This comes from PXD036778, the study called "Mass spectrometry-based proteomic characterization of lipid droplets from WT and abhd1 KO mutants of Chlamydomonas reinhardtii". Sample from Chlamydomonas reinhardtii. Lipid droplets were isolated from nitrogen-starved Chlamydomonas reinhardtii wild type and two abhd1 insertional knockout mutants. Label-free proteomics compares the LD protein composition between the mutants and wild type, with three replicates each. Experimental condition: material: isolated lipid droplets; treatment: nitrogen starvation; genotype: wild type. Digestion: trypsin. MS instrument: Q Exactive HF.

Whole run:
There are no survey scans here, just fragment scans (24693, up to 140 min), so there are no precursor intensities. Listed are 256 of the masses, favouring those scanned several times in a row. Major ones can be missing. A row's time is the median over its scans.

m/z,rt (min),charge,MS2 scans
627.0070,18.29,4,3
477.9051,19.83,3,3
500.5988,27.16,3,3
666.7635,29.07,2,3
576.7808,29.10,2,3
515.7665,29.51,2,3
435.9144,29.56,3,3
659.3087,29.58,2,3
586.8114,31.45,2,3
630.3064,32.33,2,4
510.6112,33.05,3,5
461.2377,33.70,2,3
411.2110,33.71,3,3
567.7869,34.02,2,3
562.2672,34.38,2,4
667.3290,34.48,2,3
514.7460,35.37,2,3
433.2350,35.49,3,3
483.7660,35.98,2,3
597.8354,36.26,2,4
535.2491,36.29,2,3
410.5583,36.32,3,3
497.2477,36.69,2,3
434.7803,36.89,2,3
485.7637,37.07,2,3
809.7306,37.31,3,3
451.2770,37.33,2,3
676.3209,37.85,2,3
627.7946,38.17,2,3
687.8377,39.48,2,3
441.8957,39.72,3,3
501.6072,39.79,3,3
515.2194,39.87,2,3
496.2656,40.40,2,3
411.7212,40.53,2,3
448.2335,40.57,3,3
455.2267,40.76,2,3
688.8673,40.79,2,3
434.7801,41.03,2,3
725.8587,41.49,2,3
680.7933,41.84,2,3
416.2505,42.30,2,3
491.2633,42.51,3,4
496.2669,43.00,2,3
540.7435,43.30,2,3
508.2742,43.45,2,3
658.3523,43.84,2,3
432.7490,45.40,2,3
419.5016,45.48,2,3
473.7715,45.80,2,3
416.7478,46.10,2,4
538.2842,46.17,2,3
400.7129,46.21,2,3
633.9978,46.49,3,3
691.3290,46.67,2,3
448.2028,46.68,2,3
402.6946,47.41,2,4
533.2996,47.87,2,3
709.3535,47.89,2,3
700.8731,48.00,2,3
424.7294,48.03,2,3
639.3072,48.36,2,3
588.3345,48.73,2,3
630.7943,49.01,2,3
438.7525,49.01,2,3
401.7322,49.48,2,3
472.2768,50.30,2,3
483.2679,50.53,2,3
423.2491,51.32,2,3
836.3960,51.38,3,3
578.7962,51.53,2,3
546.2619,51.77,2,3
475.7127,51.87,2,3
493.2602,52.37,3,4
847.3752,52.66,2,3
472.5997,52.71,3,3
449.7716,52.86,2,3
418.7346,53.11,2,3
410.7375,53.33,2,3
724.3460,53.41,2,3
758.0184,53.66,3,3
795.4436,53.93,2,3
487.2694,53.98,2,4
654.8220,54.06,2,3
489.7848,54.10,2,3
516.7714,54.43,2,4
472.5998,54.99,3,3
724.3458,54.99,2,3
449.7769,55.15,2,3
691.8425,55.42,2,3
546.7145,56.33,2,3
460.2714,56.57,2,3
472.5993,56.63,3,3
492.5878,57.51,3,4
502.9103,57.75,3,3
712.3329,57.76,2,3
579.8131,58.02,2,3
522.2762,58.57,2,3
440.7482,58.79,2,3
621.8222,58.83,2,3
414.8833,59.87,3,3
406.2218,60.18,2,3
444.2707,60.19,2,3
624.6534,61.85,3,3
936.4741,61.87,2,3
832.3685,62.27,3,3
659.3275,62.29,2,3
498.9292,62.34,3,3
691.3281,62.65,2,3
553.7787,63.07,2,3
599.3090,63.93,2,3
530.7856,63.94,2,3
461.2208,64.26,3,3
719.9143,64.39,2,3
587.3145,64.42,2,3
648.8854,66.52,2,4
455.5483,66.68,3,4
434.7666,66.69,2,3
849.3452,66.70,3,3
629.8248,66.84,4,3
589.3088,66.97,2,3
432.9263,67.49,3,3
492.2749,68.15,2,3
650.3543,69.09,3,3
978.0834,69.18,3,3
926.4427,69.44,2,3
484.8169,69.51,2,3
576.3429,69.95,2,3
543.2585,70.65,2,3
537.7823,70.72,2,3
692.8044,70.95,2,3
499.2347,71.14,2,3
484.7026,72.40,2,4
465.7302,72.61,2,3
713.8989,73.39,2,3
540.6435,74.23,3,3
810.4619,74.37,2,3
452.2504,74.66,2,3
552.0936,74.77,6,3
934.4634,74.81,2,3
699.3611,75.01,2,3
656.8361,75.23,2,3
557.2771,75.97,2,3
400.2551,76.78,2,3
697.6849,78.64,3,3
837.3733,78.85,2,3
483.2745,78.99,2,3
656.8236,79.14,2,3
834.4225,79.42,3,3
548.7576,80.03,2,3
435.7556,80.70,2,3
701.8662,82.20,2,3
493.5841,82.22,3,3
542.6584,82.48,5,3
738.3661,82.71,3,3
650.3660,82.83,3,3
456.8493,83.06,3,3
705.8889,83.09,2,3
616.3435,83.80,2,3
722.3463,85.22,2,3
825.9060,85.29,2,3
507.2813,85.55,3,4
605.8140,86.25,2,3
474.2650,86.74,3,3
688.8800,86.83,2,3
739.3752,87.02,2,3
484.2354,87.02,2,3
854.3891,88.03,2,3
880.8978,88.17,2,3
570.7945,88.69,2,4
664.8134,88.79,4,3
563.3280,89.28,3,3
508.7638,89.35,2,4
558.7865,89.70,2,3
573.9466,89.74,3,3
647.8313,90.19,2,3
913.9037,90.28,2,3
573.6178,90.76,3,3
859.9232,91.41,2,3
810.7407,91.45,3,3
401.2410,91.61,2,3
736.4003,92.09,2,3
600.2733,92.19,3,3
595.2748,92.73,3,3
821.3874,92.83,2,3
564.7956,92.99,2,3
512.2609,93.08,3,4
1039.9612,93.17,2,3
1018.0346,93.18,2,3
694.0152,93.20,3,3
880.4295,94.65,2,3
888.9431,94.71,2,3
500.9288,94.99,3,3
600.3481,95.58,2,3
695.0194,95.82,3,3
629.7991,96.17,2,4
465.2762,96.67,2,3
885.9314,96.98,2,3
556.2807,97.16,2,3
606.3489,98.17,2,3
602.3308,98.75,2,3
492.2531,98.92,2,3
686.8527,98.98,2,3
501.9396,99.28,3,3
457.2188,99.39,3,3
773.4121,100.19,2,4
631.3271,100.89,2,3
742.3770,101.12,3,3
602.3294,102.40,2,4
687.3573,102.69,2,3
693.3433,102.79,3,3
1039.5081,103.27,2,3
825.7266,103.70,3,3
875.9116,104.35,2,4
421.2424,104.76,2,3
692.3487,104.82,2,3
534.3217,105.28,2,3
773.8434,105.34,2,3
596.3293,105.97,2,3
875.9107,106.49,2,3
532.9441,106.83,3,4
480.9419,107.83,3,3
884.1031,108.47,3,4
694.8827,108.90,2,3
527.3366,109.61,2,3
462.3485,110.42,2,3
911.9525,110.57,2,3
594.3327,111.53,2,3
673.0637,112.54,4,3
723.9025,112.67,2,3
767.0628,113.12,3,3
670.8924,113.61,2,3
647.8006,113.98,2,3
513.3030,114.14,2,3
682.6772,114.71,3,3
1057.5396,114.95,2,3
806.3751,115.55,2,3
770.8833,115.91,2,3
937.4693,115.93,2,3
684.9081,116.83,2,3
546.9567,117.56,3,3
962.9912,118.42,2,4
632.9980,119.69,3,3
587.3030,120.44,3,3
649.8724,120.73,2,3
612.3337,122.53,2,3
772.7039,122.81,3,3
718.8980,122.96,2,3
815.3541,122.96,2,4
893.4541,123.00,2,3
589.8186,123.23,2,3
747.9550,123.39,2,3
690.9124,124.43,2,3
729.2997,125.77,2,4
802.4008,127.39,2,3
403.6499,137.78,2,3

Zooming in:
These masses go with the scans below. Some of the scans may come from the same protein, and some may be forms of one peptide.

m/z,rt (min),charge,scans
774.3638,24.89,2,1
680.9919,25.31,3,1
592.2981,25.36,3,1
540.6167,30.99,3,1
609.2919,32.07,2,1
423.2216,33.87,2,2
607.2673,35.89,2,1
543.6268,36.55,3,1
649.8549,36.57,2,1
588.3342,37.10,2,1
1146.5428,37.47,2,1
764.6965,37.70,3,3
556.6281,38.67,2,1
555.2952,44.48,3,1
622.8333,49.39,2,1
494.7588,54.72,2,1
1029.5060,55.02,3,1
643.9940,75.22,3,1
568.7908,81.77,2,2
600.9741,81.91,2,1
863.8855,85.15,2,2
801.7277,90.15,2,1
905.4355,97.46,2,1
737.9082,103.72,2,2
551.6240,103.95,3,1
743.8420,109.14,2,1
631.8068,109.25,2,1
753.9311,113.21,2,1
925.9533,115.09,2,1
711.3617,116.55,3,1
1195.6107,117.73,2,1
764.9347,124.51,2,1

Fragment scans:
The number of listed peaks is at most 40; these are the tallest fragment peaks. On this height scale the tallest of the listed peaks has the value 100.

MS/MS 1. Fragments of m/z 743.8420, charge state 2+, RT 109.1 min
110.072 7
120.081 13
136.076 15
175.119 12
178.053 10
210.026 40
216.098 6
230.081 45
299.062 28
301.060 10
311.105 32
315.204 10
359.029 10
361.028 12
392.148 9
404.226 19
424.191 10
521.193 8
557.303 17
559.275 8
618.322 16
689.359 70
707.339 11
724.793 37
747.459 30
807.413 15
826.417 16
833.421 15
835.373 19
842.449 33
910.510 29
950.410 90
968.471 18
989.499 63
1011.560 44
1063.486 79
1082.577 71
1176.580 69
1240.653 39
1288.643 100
Assignments: 950.410: y8; 1063.486: y9; 1176.580: y10; 311.105: b2; 835.373: y7; 136.076: imm(Y); 120.081: imm(F); 424.191: b3; 315.204: y3; 392.148: internal-DEF; 559.275: y5
Call: YM[Oxidation]LLDEFEDAPK 99%

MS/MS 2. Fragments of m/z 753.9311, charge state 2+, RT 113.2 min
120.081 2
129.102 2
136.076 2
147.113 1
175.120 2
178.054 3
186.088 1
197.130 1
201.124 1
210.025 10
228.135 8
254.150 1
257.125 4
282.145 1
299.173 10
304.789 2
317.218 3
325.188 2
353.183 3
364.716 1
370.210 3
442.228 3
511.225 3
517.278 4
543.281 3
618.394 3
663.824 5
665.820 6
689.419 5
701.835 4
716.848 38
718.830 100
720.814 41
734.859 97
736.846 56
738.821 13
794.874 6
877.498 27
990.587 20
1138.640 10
Assignments: 877.498: y9; 990.587: y10; 299.173: b3; 228.135: b2; 689.419: y7; 517.278: b5; 353.183: b4-NH3; 317.218: y3; 370.210: b4; 129.102: y1-H2O; 120.081: imm(F); 201.124: y2-NH3; 147.113: y1; 282.145: b3-NH3
Call: LNAAFLTSASTIVAK 99%

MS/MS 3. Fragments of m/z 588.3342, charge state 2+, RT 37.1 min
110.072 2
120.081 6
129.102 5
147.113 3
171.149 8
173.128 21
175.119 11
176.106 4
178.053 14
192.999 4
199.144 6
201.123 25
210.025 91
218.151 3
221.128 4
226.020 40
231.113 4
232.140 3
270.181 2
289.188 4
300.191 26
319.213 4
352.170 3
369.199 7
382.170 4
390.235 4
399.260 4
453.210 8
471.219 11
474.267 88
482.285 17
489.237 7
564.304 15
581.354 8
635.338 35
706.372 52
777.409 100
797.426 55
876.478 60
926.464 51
Assignments: 777.409: y9; 876.478: y10; 706.372: y8; 635.338: y7; 300.191: b3; 201.123: b2; 173.128: a2; 564.304: y6; 171.149: internal-VV-CO; 199.144: internal-VV; 129.102: y1-H2O; 390.235: y4; 399.260: b4; 289.188: y3; 218.151: y2; 147.113: y1; 270.181: internal-VVA
Call: SIVVAAASSTAAK 99%
Likely interfering peptide: FTESEVIHGR/2 at m/z 587.80, with 175.119: y1; 232.140: y2; 369.199: y3; 482.285: y4; 581.354: y5; 797.426: y7; 926.464: y8

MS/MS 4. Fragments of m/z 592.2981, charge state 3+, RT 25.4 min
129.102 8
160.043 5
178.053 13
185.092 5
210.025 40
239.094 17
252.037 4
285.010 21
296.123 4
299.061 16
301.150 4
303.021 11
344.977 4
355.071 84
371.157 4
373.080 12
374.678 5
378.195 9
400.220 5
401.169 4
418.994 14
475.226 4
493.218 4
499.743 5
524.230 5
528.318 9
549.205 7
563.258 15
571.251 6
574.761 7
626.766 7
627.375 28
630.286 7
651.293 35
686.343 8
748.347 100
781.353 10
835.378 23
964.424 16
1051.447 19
Assignments: 748.347: y8; 651.293: y7; 627.375: b7; 835.378: y9; 1051.447: y11; 964.424: y10; 378.195: y4; 528.318: b6; 129.102: y1-H2O; 574.761: y12++; 374.678: y8++; 185.092: internal-PS; 493.218: y5; 301.150: internal-ASAA; 401.169: internal-PSES; 371.157: internal-PSAD
Call: VKASAAVPSESPSADSSGK 99%

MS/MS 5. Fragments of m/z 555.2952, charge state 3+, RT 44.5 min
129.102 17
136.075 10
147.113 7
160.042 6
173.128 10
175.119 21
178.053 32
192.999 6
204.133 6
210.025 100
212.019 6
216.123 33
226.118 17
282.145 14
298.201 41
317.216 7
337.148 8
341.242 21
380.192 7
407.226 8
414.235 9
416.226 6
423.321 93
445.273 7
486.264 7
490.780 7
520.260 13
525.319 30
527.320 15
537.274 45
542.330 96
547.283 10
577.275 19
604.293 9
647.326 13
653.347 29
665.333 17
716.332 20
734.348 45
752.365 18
Assignments: 542.330: y6; 537.274: b5; 734.348: b8-H2O; 577.275: b6-NH3; 752.365: b8; 226.118: internal-PGA; 129.102: y1-H2O; 665.333: b7; 647.326: b7-H2O; 317.216: y3; 147.113: y1; 445.273: y5; 204.133: y2
Call: QHTVAGASLEQPGALGK 99%

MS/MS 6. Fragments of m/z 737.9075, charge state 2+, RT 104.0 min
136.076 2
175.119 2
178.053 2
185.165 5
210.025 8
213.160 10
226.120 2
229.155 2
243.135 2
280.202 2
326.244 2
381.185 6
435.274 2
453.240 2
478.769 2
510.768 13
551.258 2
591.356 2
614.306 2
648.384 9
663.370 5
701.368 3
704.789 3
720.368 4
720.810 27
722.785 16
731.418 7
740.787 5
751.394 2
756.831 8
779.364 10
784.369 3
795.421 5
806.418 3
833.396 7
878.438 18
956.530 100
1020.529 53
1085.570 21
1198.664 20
Assignments: 956.530: y9-CH4SO; 1020.529: y9; 1085.570: y10-CH4SO; 1198.664: y11-CH4SO; 510.768: y9++; 213.160: b2; 648.384: y6; 731.418: y7-CH4SO; 663.370: b6-NH3; 795.421: y7; 185.165: a2; 326.244: b3; 435.274: y3; 478.769: y9-CH4SO++; 175.119: y1; 591.356: y5
Call: VLLEPQM[Oxidation]GGVIFR 99%

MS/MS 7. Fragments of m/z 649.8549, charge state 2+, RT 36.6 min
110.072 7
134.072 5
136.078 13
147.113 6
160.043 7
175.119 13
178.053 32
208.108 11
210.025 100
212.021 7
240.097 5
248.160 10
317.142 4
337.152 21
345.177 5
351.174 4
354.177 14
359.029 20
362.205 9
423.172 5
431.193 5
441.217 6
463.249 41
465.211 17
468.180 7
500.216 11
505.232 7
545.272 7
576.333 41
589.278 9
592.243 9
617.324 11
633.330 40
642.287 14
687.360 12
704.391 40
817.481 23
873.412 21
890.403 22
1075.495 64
Assignments: 576.333: y5; 463.249: y4; 704.391: y6; 817.481: y7; 337.152: b3-NH3; 465.211: b4-NH3; 354.177: b3; 687.360: y6-NH3; 208.108: b2-H2O; 248.160: y2; 362.205: y3; 147.113: y1; 345.177: y3-NH3
Call: QPQQLQLTNTK 99%

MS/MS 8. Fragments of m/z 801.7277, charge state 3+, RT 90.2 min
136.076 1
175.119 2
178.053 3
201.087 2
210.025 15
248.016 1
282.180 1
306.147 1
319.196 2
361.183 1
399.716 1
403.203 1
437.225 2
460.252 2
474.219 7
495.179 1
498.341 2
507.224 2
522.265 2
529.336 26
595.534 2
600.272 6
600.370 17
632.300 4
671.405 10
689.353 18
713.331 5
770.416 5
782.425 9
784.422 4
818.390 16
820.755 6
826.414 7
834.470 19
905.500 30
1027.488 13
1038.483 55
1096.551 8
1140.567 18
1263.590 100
Assignments: 1263.590: y11; 1038.483: y9; 1140.567: b11; 689.353: y6; 818.390: y7; 1027.488: b10; 826.414: b8; 713.331: b7; 632.300: y11++; 460.252: y4; 175.119: y1; 361.183: y3; 136.076: imm(Y)
Call: AANAHTFISNLPQGYETQVGER 90%

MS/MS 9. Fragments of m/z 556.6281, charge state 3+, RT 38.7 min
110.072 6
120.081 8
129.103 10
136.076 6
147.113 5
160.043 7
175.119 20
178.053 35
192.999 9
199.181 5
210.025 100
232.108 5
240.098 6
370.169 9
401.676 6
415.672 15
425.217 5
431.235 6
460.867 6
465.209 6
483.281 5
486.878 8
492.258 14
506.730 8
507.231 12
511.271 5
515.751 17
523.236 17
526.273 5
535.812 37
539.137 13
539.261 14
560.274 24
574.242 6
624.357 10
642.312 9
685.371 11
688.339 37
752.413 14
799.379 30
Assignments: 688.339: y5; 799.379: y6-NH3; 560.274: y4; 175.119: y1; 752.413: b6; 624.357: b5; 431.235: y3; 110.072: imm(H); 511.271: b4; 199.181: a2
Call: LLM[Oxidation]HLQVQQEQQR as its M+1 isotope 98%

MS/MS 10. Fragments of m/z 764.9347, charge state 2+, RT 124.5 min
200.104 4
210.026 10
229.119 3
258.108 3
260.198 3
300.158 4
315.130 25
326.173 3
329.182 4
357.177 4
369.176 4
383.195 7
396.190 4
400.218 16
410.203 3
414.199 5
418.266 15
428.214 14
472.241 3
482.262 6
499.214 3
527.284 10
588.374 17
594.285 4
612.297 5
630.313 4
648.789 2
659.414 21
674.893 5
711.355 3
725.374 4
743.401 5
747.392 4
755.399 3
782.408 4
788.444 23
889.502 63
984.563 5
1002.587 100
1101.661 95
Assignments: 1002.587: y10; 1101.661: y11; 889.502: y9; 315.130: b4; 788.444: y8; 659.414: y7; 588.374: y6; 400.218: a5; 418.266: y4; 428.214: b5; 527.284: b6; 200.104: b3; 329.182: internal-AGLS; 300.158: internal-ADI; 410.203: b5-H2O; 229.119: internal-DI; 258.108: internal-AAD; 260.198: y2
Call: GAADIVLTEAGLSAIK 99%

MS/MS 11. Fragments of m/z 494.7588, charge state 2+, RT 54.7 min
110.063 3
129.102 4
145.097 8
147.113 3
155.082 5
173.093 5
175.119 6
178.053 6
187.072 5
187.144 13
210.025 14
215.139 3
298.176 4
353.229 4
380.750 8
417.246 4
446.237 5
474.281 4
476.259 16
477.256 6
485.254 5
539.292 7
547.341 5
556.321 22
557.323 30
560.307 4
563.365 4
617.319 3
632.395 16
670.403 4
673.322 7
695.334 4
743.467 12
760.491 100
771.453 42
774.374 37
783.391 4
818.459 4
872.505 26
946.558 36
Assignments: 774.374: y6; 187.144: a2; 673.322: y5; 175.119: y1; 485.254: y3; 298.176: b3-H2O; 215.139: b2
Call: TLTSTFYR 98%

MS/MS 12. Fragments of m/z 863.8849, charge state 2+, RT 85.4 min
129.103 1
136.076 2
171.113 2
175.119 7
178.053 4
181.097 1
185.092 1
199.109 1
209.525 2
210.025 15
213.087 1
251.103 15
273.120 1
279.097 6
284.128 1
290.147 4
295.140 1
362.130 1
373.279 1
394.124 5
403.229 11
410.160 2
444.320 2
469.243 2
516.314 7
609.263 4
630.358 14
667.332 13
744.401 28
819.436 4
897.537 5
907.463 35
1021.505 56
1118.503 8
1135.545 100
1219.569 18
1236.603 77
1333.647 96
Assignments: 1135.545: y9; 1333.647: y11; 1236.603: y10; 1021.505: y8; 907.463: y7; 744.401: y6; 1219.569: y10-NH3; 251.103: a2; 630.358: y5; 667.332: y11++; 403.229: y3; 175.119: y1; 516.314: y4; 279.097: b2; 394.124: b3; 290.147: y2; 171.113: internal-PT-CO; 136.076: imm(Y); 185.092: internal-DP-CO; 181.097: internal-PT-H2O; 199.109: internal-PT; 273.120: y2-NH3; 213.087: internal-DP
Call: DYDPTNNYNNLLDR 99%

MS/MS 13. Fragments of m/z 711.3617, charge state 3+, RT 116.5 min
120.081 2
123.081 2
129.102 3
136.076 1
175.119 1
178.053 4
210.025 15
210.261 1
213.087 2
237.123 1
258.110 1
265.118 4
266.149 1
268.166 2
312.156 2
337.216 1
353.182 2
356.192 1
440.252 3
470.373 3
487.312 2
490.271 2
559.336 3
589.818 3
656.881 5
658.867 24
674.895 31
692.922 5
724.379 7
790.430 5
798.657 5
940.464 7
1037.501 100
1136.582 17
Assignments: 1037.501: y9; 1136.582: y10; 940.464: y8; 724.379: y6; 440.252: internal-PDVK; 490.271: y4; 213.087: internal-PD; 312.156: internal-PDV; 120.081: imm(F); 175.119: y1; 258.110: internal-EQ
Call: ADEQLPDVKVPTDSFAPFR 90%

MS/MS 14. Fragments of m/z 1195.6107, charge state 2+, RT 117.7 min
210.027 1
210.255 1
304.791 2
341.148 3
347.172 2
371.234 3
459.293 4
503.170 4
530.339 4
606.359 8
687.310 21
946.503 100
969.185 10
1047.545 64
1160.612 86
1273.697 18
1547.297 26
Assignments: no assignments
Call: not identified

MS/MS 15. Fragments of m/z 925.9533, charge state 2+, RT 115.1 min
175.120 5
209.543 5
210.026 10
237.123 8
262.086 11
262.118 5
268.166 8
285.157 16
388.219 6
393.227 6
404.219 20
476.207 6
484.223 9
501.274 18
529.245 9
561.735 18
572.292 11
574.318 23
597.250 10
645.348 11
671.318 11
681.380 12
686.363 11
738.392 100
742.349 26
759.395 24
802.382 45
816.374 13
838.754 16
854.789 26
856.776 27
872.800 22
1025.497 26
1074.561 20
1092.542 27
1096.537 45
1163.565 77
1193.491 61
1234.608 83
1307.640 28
Assignments: 1234.608: y13; 1163.565: y12; 1092.542: y11; 742.349: b8-NH3; 759.395: y8; 574.318: y6; 404.219: y4; 285.157: b3; 645.348: y7; 671.318: b7-NH3; 529.245: b5-NH3
Call: LGNFNAAADAFNAGIDAAK 90%

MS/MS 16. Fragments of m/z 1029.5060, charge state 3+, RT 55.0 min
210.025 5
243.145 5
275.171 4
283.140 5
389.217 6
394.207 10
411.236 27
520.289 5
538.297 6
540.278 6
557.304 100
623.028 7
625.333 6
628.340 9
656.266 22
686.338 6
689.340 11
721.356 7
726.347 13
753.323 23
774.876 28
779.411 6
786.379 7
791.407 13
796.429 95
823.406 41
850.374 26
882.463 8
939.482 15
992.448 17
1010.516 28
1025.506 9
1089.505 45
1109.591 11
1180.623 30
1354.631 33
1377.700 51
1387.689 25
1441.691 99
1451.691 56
Assignments: 557.304: y5; 1441.691: b17; 796.429: y8; 1451.691: y14; 1377.700: b17-CH4SO; 823.406: y16++; 1354.631: y13; 1180.623: b14; 1010.516: b12; 774.876: y15++; 411.236: internal-PANK; 1387.689: y14-CH4SO; 656.266: internal-PPQAM[Oxidation]D; 939.482: b11; 791.407: y16-CH4SO++; 726.347: y14++; 1109.591: b13; 394.207: internal-PPQA; 628.340: y6; 721.356: b17++; 540.278: y5-NH3; 779.411: y8-NH3; 538.297: b7; 389.217: y3; 520.289: b7-H2O; 283.140: internal-PAN; 243.145: internal-NK; 275.171: y2
Call: GLGPGGVEKGSAVAM[Oxidation]GGPPPPQAM[Oxidation]DPAAPANKQ 90%

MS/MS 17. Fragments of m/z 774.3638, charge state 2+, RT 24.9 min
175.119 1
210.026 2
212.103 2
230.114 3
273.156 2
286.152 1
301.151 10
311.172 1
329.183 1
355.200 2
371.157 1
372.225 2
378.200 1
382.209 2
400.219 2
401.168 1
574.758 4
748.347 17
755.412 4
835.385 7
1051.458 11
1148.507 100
Compared with scan 4, this peptide measures about 227.16 Da lighter. The peaks in common include scan 4's y4, y8, y9, y11 and y12++. Shifted by that mass: scan 4's b6 to 301.151 (b4 here), b7 to 400.219 (b5 here).
Assignments: 1148.507: y12; 748.347: y8; 1051.458: y11; 301.151: b4; 835.385: y9; 574.758: y12++; 230.114: b3; 212.103: b3-H2O; 355.200: internal-AVPS; 400.219: b5; 273.156: y3-H2O; 382.209: b5-H2O; 372.225: a5; 371.157: internal-PSAD; 401.168: internal-PSES; 378.200: y4; 329.183: internal-SAAV
Call: ASAAVPSESPSADSSGK 90%

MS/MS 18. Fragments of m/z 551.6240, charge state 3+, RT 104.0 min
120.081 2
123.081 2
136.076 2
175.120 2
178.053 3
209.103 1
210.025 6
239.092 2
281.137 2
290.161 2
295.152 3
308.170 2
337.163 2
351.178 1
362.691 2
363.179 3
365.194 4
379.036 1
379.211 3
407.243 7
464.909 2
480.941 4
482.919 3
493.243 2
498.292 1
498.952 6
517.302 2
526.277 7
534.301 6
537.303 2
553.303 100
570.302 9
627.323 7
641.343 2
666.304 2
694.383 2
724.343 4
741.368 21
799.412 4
Assignments: 741.368: y6; 570.302: b5; 627.323: y5; 526.277: y4; 407.243: b4; 799.412: b8; 724.343: y6-NH3; 379.211: y3; 175.120: y1; 136.076: imm(Y); 290.161: b3-H2O; 641.343: b6; 362.691: b7-H2O++; 120.081: imm(F); 308.170: b3; 209.103: b2
Call: HAVVYATGINTFFGR 99%

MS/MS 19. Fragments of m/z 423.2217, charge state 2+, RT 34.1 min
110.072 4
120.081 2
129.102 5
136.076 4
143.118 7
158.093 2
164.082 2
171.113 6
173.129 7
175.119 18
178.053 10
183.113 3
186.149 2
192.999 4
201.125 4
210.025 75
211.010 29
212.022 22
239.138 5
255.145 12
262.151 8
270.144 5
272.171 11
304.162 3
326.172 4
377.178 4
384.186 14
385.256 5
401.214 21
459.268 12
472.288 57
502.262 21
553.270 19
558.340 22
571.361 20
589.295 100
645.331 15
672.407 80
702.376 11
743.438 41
Assignments: 589.295: y5; 502.262: y4; 401.214: y3; 175.119: y1; 384.186: y3-NH3; 702.376: y6; 239.138: b2-H2O; 326.172: b3-H2O; 304.162: y2; 158.093: y1-NH3
Call: [Acetyl]-TISTPER 99%

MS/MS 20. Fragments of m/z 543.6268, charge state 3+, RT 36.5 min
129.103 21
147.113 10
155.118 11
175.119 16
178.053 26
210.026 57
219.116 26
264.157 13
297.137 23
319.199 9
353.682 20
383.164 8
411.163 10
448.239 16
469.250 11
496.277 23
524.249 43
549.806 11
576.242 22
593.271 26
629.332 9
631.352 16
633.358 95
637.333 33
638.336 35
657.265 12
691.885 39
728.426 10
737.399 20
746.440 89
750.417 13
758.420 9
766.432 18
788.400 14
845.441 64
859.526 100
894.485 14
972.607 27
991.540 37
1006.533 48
Assignments: 859.526: y8; 633.358: y6; 746.440: y7; 691.885: y13++; 972.607: y9; 219.116: a2; 593.271: b6-CH4SO; 129.103: y1-H2O; 448.239: y4; 657.265: b6; 147.113: y1; 728.426: y7-H2O; 411.163: internal-TGDH; 319.199: y3
Call: M[Oxidation]VTGDHLLIGKETAK 99%

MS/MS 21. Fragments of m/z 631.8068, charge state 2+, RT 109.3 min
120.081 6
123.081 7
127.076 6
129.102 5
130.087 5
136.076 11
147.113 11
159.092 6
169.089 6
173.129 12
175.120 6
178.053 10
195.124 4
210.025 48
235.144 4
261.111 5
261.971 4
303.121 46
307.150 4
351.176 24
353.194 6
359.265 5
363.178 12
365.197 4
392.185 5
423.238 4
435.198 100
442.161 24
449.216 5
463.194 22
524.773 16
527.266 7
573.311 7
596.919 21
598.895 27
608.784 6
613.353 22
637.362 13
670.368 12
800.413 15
Assignments: no assignments
Call: unidentified

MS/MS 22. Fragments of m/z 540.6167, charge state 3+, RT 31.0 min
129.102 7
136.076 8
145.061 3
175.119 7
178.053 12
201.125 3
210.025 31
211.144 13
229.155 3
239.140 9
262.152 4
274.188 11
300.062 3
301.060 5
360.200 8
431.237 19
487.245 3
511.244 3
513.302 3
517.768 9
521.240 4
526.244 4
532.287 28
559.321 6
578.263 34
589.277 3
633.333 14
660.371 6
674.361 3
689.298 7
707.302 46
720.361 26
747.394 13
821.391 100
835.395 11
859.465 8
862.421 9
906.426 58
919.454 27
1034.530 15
Assignments: 906.426: y9; 532.287: y5; 720.361: y7; 431.237: y4; 1034.530: y10; 633.333: y6; 835.395: y8; 517.768: y10++; 360.200: y3; 175.119: y1; 674.361: y13++; 145.061: b2
Call: SGQSLLKADSTTAANR 99%

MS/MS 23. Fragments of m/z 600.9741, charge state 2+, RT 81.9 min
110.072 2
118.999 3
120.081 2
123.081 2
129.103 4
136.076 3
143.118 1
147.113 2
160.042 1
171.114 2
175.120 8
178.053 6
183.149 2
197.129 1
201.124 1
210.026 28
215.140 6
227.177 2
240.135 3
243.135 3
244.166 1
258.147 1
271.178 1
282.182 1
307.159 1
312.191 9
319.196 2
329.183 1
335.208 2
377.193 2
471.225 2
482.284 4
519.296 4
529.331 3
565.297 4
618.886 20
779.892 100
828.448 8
Assignments: no assignments
Call: unidentified

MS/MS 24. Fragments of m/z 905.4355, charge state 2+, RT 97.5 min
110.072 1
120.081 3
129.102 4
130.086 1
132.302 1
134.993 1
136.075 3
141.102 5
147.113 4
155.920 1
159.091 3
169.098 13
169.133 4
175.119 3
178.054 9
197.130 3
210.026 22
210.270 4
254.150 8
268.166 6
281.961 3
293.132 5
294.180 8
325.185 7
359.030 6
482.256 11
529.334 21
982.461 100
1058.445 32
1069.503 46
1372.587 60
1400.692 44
Assignments: 982.461: y9; 1372.587: y13; 1069.503: y10; 169.098: b2; 254.150: internal-PVG; 294.180: y2; 325.185: b4; 268.166: b3; 141.102: a2; 129.102: y1-H2O; 169.133: internal-PV-CO; 147.113: y1; 159.091: imm(W); 197.130: internal-PV; 120.081: imm(F); 130.086: y1-NH3
Call: APVGLDTSSPSSGSSWFK 90%

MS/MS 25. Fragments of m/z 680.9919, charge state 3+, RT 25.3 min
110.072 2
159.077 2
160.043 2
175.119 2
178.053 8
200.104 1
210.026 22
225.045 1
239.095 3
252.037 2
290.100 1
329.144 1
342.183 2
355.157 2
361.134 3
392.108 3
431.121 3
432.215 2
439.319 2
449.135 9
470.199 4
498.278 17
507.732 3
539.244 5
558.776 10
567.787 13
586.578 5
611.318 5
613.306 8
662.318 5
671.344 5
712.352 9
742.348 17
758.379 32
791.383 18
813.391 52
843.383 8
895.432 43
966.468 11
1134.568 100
Assignments: 1134.568: y12; 895.432: y9; 758.379: y8; 791.383: y17++; 567.787: y12++; 966.468: y10; 558.776: y12-H2O++; 712.352: y15++; 671.344: y7; 361.134: b4; 175.119: y1; 159.077: b2; 110.072: imm(H); 290.100: internal-SSD; 329.144: internal-SSPG
Call: ASSDVSATTSPAAHSSSPGAPR 90%

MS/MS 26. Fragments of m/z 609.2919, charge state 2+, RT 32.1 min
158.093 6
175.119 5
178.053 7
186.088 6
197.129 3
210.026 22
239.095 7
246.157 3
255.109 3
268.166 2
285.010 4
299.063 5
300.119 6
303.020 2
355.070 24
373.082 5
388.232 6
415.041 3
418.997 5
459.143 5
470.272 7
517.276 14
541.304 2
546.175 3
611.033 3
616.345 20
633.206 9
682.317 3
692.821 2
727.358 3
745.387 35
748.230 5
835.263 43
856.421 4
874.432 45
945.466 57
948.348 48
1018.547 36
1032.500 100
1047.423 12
Assignments: 1032.500: y10; 945.466: y9; 874.432: y8; 745.387: y7; 616.345: y6; 517.276: y5; 158.093: a2; 388.232: y4; 186.088: b2; 175.119: y1; 856.421: y8-H2O; 246.157: y2; 255.109: b3-H2O
Call: NASAEEVEAAAR 99%

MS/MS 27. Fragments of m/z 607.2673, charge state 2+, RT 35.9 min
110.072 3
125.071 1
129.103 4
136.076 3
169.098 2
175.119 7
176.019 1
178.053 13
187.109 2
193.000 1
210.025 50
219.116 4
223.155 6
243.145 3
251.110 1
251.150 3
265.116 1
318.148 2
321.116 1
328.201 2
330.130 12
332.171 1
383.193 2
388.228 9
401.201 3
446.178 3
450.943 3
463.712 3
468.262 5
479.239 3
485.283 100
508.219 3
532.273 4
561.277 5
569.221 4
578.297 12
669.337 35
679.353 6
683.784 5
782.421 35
Assignments: no assignments
Call: no peptide assigned

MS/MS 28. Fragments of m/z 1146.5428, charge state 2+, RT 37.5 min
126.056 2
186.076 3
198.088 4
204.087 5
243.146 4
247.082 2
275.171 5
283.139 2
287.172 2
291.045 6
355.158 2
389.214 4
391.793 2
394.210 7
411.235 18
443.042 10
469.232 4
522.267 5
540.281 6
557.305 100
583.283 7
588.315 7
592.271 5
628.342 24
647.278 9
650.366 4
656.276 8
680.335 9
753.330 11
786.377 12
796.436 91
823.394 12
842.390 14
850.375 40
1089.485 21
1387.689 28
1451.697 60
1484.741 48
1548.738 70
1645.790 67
Compared with scan 16, this peptide measures about 794.43 Da lighter. Shared peaks include scan 16's y2, y3, y5, y6, y8, y14 and y16++. Shifted by that mass: scan 16's b17 to 647.278 (b8 here).
Assignments: 557.305: y5; 796.436: y8; 1548.738: y15; 1645.790: y16; 1451.697: y14; 1484.741: y15-CH4SO; 1387.689: y14-CH4SO; 628.342: y6; 411.235: internal-PANK; 823.394: y16++; 680.335: b9-CH4SO; 647.278: b8; 394.210: internal-PPQA; 588.315: internal-PPPPQA; 583.283: b8-CH4SO; 540.281: y5-NH3; 275.171: y2; 522.267: internal-PAAPAN; 243.146: internal-NK; 389.214: y3; 198.088: b3-H2O; 283.139: internal-PAN; 355.158: internal-DPAA
Call: GSAVAM[Oxidation]GGPPPPQAM[Oxidation]DPAAPANKQ 90%

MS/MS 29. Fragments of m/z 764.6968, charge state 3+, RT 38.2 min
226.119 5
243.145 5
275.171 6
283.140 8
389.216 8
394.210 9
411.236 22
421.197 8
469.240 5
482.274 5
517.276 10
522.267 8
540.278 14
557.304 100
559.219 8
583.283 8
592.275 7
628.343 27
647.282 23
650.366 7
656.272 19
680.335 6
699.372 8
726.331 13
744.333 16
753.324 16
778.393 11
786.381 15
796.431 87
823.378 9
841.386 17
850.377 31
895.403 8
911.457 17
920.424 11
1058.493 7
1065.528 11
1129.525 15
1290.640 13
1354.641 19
The same neutral mass as scan 28, in a different charge state. The peaks in common include that scan's b8, y2, y3, y5, y6 and y8.
Assignments: 557.304: y5; 796.431: y8; 628.343: y6; 647.282: b8; 411.236: internal-PANK; 656.272: internal-PPQAM[Oxidation]D; 1354.641: y13; 911.457: y9; 841.386: b10; 744.333: b9; 1129.525: y11; 540.278: y5-NH3; 726.331: b9-H2O; 1290.640: y13-CH4SO; 920.424: b11-H2O; 1065.528: y11-CH4SO; 517.276: internal-PPPPQ; 394.210: internal-PPQA; 823.378: b10-H2O; 522.267: internal-PAAPAN; 583.283: b8-CH4SO; 283.140: internal-PAN; 389.216: y3; 559.219: internal-PQAM[Oxidation]D; 699.372: y7; 1058.493: y10; 275.171: y2; 680.335: b9-CH4SO; 469.240: b6-CH4SO; 226.119: internal-PQ; 243.145: internal-NK
Call: GSAVAM[Oxidation]GGPPPPQAM[Oxidation]DPAAPANKQ 99%

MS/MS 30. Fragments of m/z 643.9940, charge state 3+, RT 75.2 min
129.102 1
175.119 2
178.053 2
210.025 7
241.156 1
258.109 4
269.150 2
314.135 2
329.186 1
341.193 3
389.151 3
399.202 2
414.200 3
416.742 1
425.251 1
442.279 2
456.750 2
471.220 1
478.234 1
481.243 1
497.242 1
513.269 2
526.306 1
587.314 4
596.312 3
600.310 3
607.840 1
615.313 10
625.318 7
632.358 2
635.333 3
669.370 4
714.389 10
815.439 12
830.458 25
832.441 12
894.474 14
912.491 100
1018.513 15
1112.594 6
Assignments: 912.491: y9; 894.474: y9-H2O; 815.439: y8; 714.389: y7; 258.109: b3; 414.200: b5; 456.750: y9++; 442.279: y4; 513.269: b6; 175.119: y1; 425.251: y4-NH3; 471.220: internal-PTASN
Call: AADVGVTGM[Oxidation]TVPTASNPLGR 90%

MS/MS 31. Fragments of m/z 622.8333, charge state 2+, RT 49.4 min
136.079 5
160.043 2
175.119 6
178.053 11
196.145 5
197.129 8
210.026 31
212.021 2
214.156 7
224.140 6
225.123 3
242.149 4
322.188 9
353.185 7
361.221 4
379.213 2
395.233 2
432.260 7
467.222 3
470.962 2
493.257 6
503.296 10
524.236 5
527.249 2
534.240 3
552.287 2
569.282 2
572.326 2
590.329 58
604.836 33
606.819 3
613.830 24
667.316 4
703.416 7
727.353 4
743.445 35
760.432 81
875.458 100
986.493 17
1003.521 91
Assignments: 875.458: y9; 1003.521: y10; 760.432: y8; 590.329: y6; 613.830: precursor-H2O++; 986.493: y10-NH3; 503.296: y5; 353.185: b3-NH3; 214.156: a2; 432.260: y4; 703.416: y7; 175.119: y1; 224.140: b2-H2O; 493.257: y10-H2O++; 242.149: b2; 361.221: y3; 225.123: b2-NH3; 467.222: b4-H2O; 572.326: y6-H2O
Call: QLQDGLSAASVR 99%

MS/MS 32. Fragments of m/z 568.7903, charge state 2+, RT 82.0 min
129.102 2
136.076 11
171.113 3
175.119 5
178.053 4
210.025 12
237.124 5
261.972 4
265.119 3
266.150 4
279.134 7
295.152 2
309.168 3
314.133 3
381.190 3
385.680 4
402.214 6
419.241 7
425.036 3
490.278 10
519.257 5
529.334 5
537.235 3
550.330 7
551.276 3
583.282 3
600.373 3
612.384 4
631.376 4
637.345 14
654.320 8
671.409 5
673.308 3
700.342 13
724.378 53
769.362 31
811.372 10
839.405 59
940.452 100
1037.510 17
Against scan 13, the neutral mass is about 995.50 Da lighter. Recurring here: that scan's y1, y4, y6, y8 and y9.
Assignments: 940.452: y8; 839.405: y7; 724.378: y6; 1037.510: y9; 637.345: y5; 490.278: y4; 419.241: y3; 402.214: y3-NH3; 175.119: y1; 519.257: y9++; 314.133: internal-PTD
Call: VPTDSFAPFR 99%

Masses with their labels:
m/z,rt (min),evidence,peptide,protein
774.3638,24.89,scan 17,ASAAVPSESPSADSSGK,Putative sphingomylinase (Q0ZAI8)
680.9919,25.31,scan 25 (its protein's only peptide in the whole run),ASSDVSATTSPAAHSSSPGAPR,Uncharacterized protein (A0A2K3CNI9) (rests on one peptide)
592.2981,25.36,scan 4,VKASAAVPSESPSADSSGK,Putative sphingomylinase (Q0ZAI8)
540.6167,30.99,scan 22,SGQSLLKADSTTAANR,Uncharacterized protein (A0A2K3CNK7)
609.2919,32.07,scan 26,NASAEEVEAAAR,MDR-like ABC transporter (A0A2K3CQM8)
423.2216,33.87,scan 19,[Acetyl]-TISTPER,psaA
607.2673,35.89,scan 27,no label,-
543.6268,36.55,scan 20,M[Oxidation]VTGDHLLIGKETAK,PMA2
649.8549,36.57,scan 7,QPQQLQLTNTK,MDR-like ABC transporter (A0A2K3CQM8)
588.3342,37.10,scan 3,SIVVAAASSTAAK,Uncharacterized protein (A0A2K3CNK7)
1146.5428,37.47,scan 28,GSAVAM[Oxidation]GGPPPPQAM[Oxidation]DPAAPANKQ,Detergent resistant membrane protein-2 (Q1ALD6)
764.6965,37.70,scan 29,GSAVAM[Oxidation]GGPPPPQAM[Oxidation]DPAAPANKQ,Detergent resistant membrane protein-2 (Q1ALD6)
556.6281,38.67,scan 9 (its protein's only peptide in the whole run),LLM[Oxidation]HLQVQQEQQR as its M+1 isotope,AB hydrolase-1 domain-containing protein (A0A2K3DYJ2) (rests on one peptide)
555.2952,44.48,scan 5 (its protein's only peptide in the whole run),QHTVAGASLEQPGALGK,intramembrane prenyl-peptidase Rce1 (A0A2K3E7G3) (rests on one peptide)
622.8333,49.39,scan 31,QLQDGLSAASVR,Putative sphingomylinase (Q0ZAI8)
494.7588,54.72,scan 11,TLTSTFYR,Uncharacterized protein (A8J947)
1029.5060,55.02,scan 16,GLGPGGVEKGSAVAM[Oxidation]GGPPPPQAM[Oxidation]DPAAPANKQ,Detergent resistant membrane protein-2 (Q1ALD6)
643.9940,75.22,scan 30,AADVGVTGM[Oxidation]TVPTASNPLGR,PMA2
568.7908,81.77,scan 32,VPTDSFAPFR,Putative sphingomylinase (Q0ZAI8)
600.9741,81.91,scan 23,no label,-
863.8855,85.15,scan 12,DYDPTNNYNNLLDR,psaA
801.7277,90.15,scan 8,AANAHTFISNLPQGYETQVGER,MDR-like ABC transporter (A0A2K3CQM8)
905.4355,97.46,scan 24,APVGLDTSSPSSGSSWFK,Uncharacterized protein (A8IPD5)
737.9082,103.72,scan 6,VLLEPQM[Oxidation]GGVIFR,HVA22-like protein (A0A2K3CNN3)
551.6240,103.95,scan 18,HAVVYATGINTFFGR,PMA2
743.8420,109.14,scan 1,YM[Oxidation]LLDEFEDAPK,CrMRP2
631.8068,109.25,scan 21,no label,-
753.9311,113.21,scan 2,LNAAFLTSASTIVAK,Uncharacterized protein (A0A2K3CNK7)
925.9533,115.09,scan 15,LGNFNAAADAFNAGIDAAK,Uncharacterized protein (A8IPD5)
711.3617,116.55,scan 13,ADEQLPDVKVPTDSFAPFR,Putative sphingomylinase (Q0ZAI8)
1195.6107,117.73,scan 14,no label,-
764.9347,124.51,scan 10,GAADIVLTEAGLSAIK,PMA2

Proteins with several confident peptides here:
- Scans 2, 3 and 22: 3 peptides of Uncharacterized protein (CHLRE_18g750047v5, A0A2K3CNK7). These scans cover residues 482-494, 875-889 and 2478-2493 of its 4534 residues.
- Scans 4, 13, 17, 31 and 32: 5 peptides of Putative sphingomylinase (SM, Q0ZAI8). These scans cover residues 145-163, 311-329 and 408-419 of its 530 residues.
- Scans 7, 8 and 26: 3 peptides of MDR-like ABC transporter (CHLRE_17g725200v5, A0A2K3CQM8). These scans cover residues 385-395 and 534-567 of its 1419 residues.
- Scans 10, 18, 20 and 30: 4 peptides of Plasma membrane ATPase (PMA2, Q93Z22). These scans cover residues 220-234, 525-539, 633-648 and 990-1009 of its 1081 residues.
- Scans 12 and 19: 2 peptides of Photosystem I P700 chlorophyll a apoprotein A1 (psaA, P12154). These scans cover residues 2-8 and 416-429 of its 751 residues.
- Scans 15 and 24: 2 peptides of Uncharacterized protein (CHLRE_06g296500v5, A8IPD5). These scans cover residues 2-19 and 347-365 of its 652 residues.
- Scans 16, 28 and 29: 2 peptides of Detergent resistant membrane protein-2 (Q1ALD6). These scans cover residues 119-151 of its 151 residues.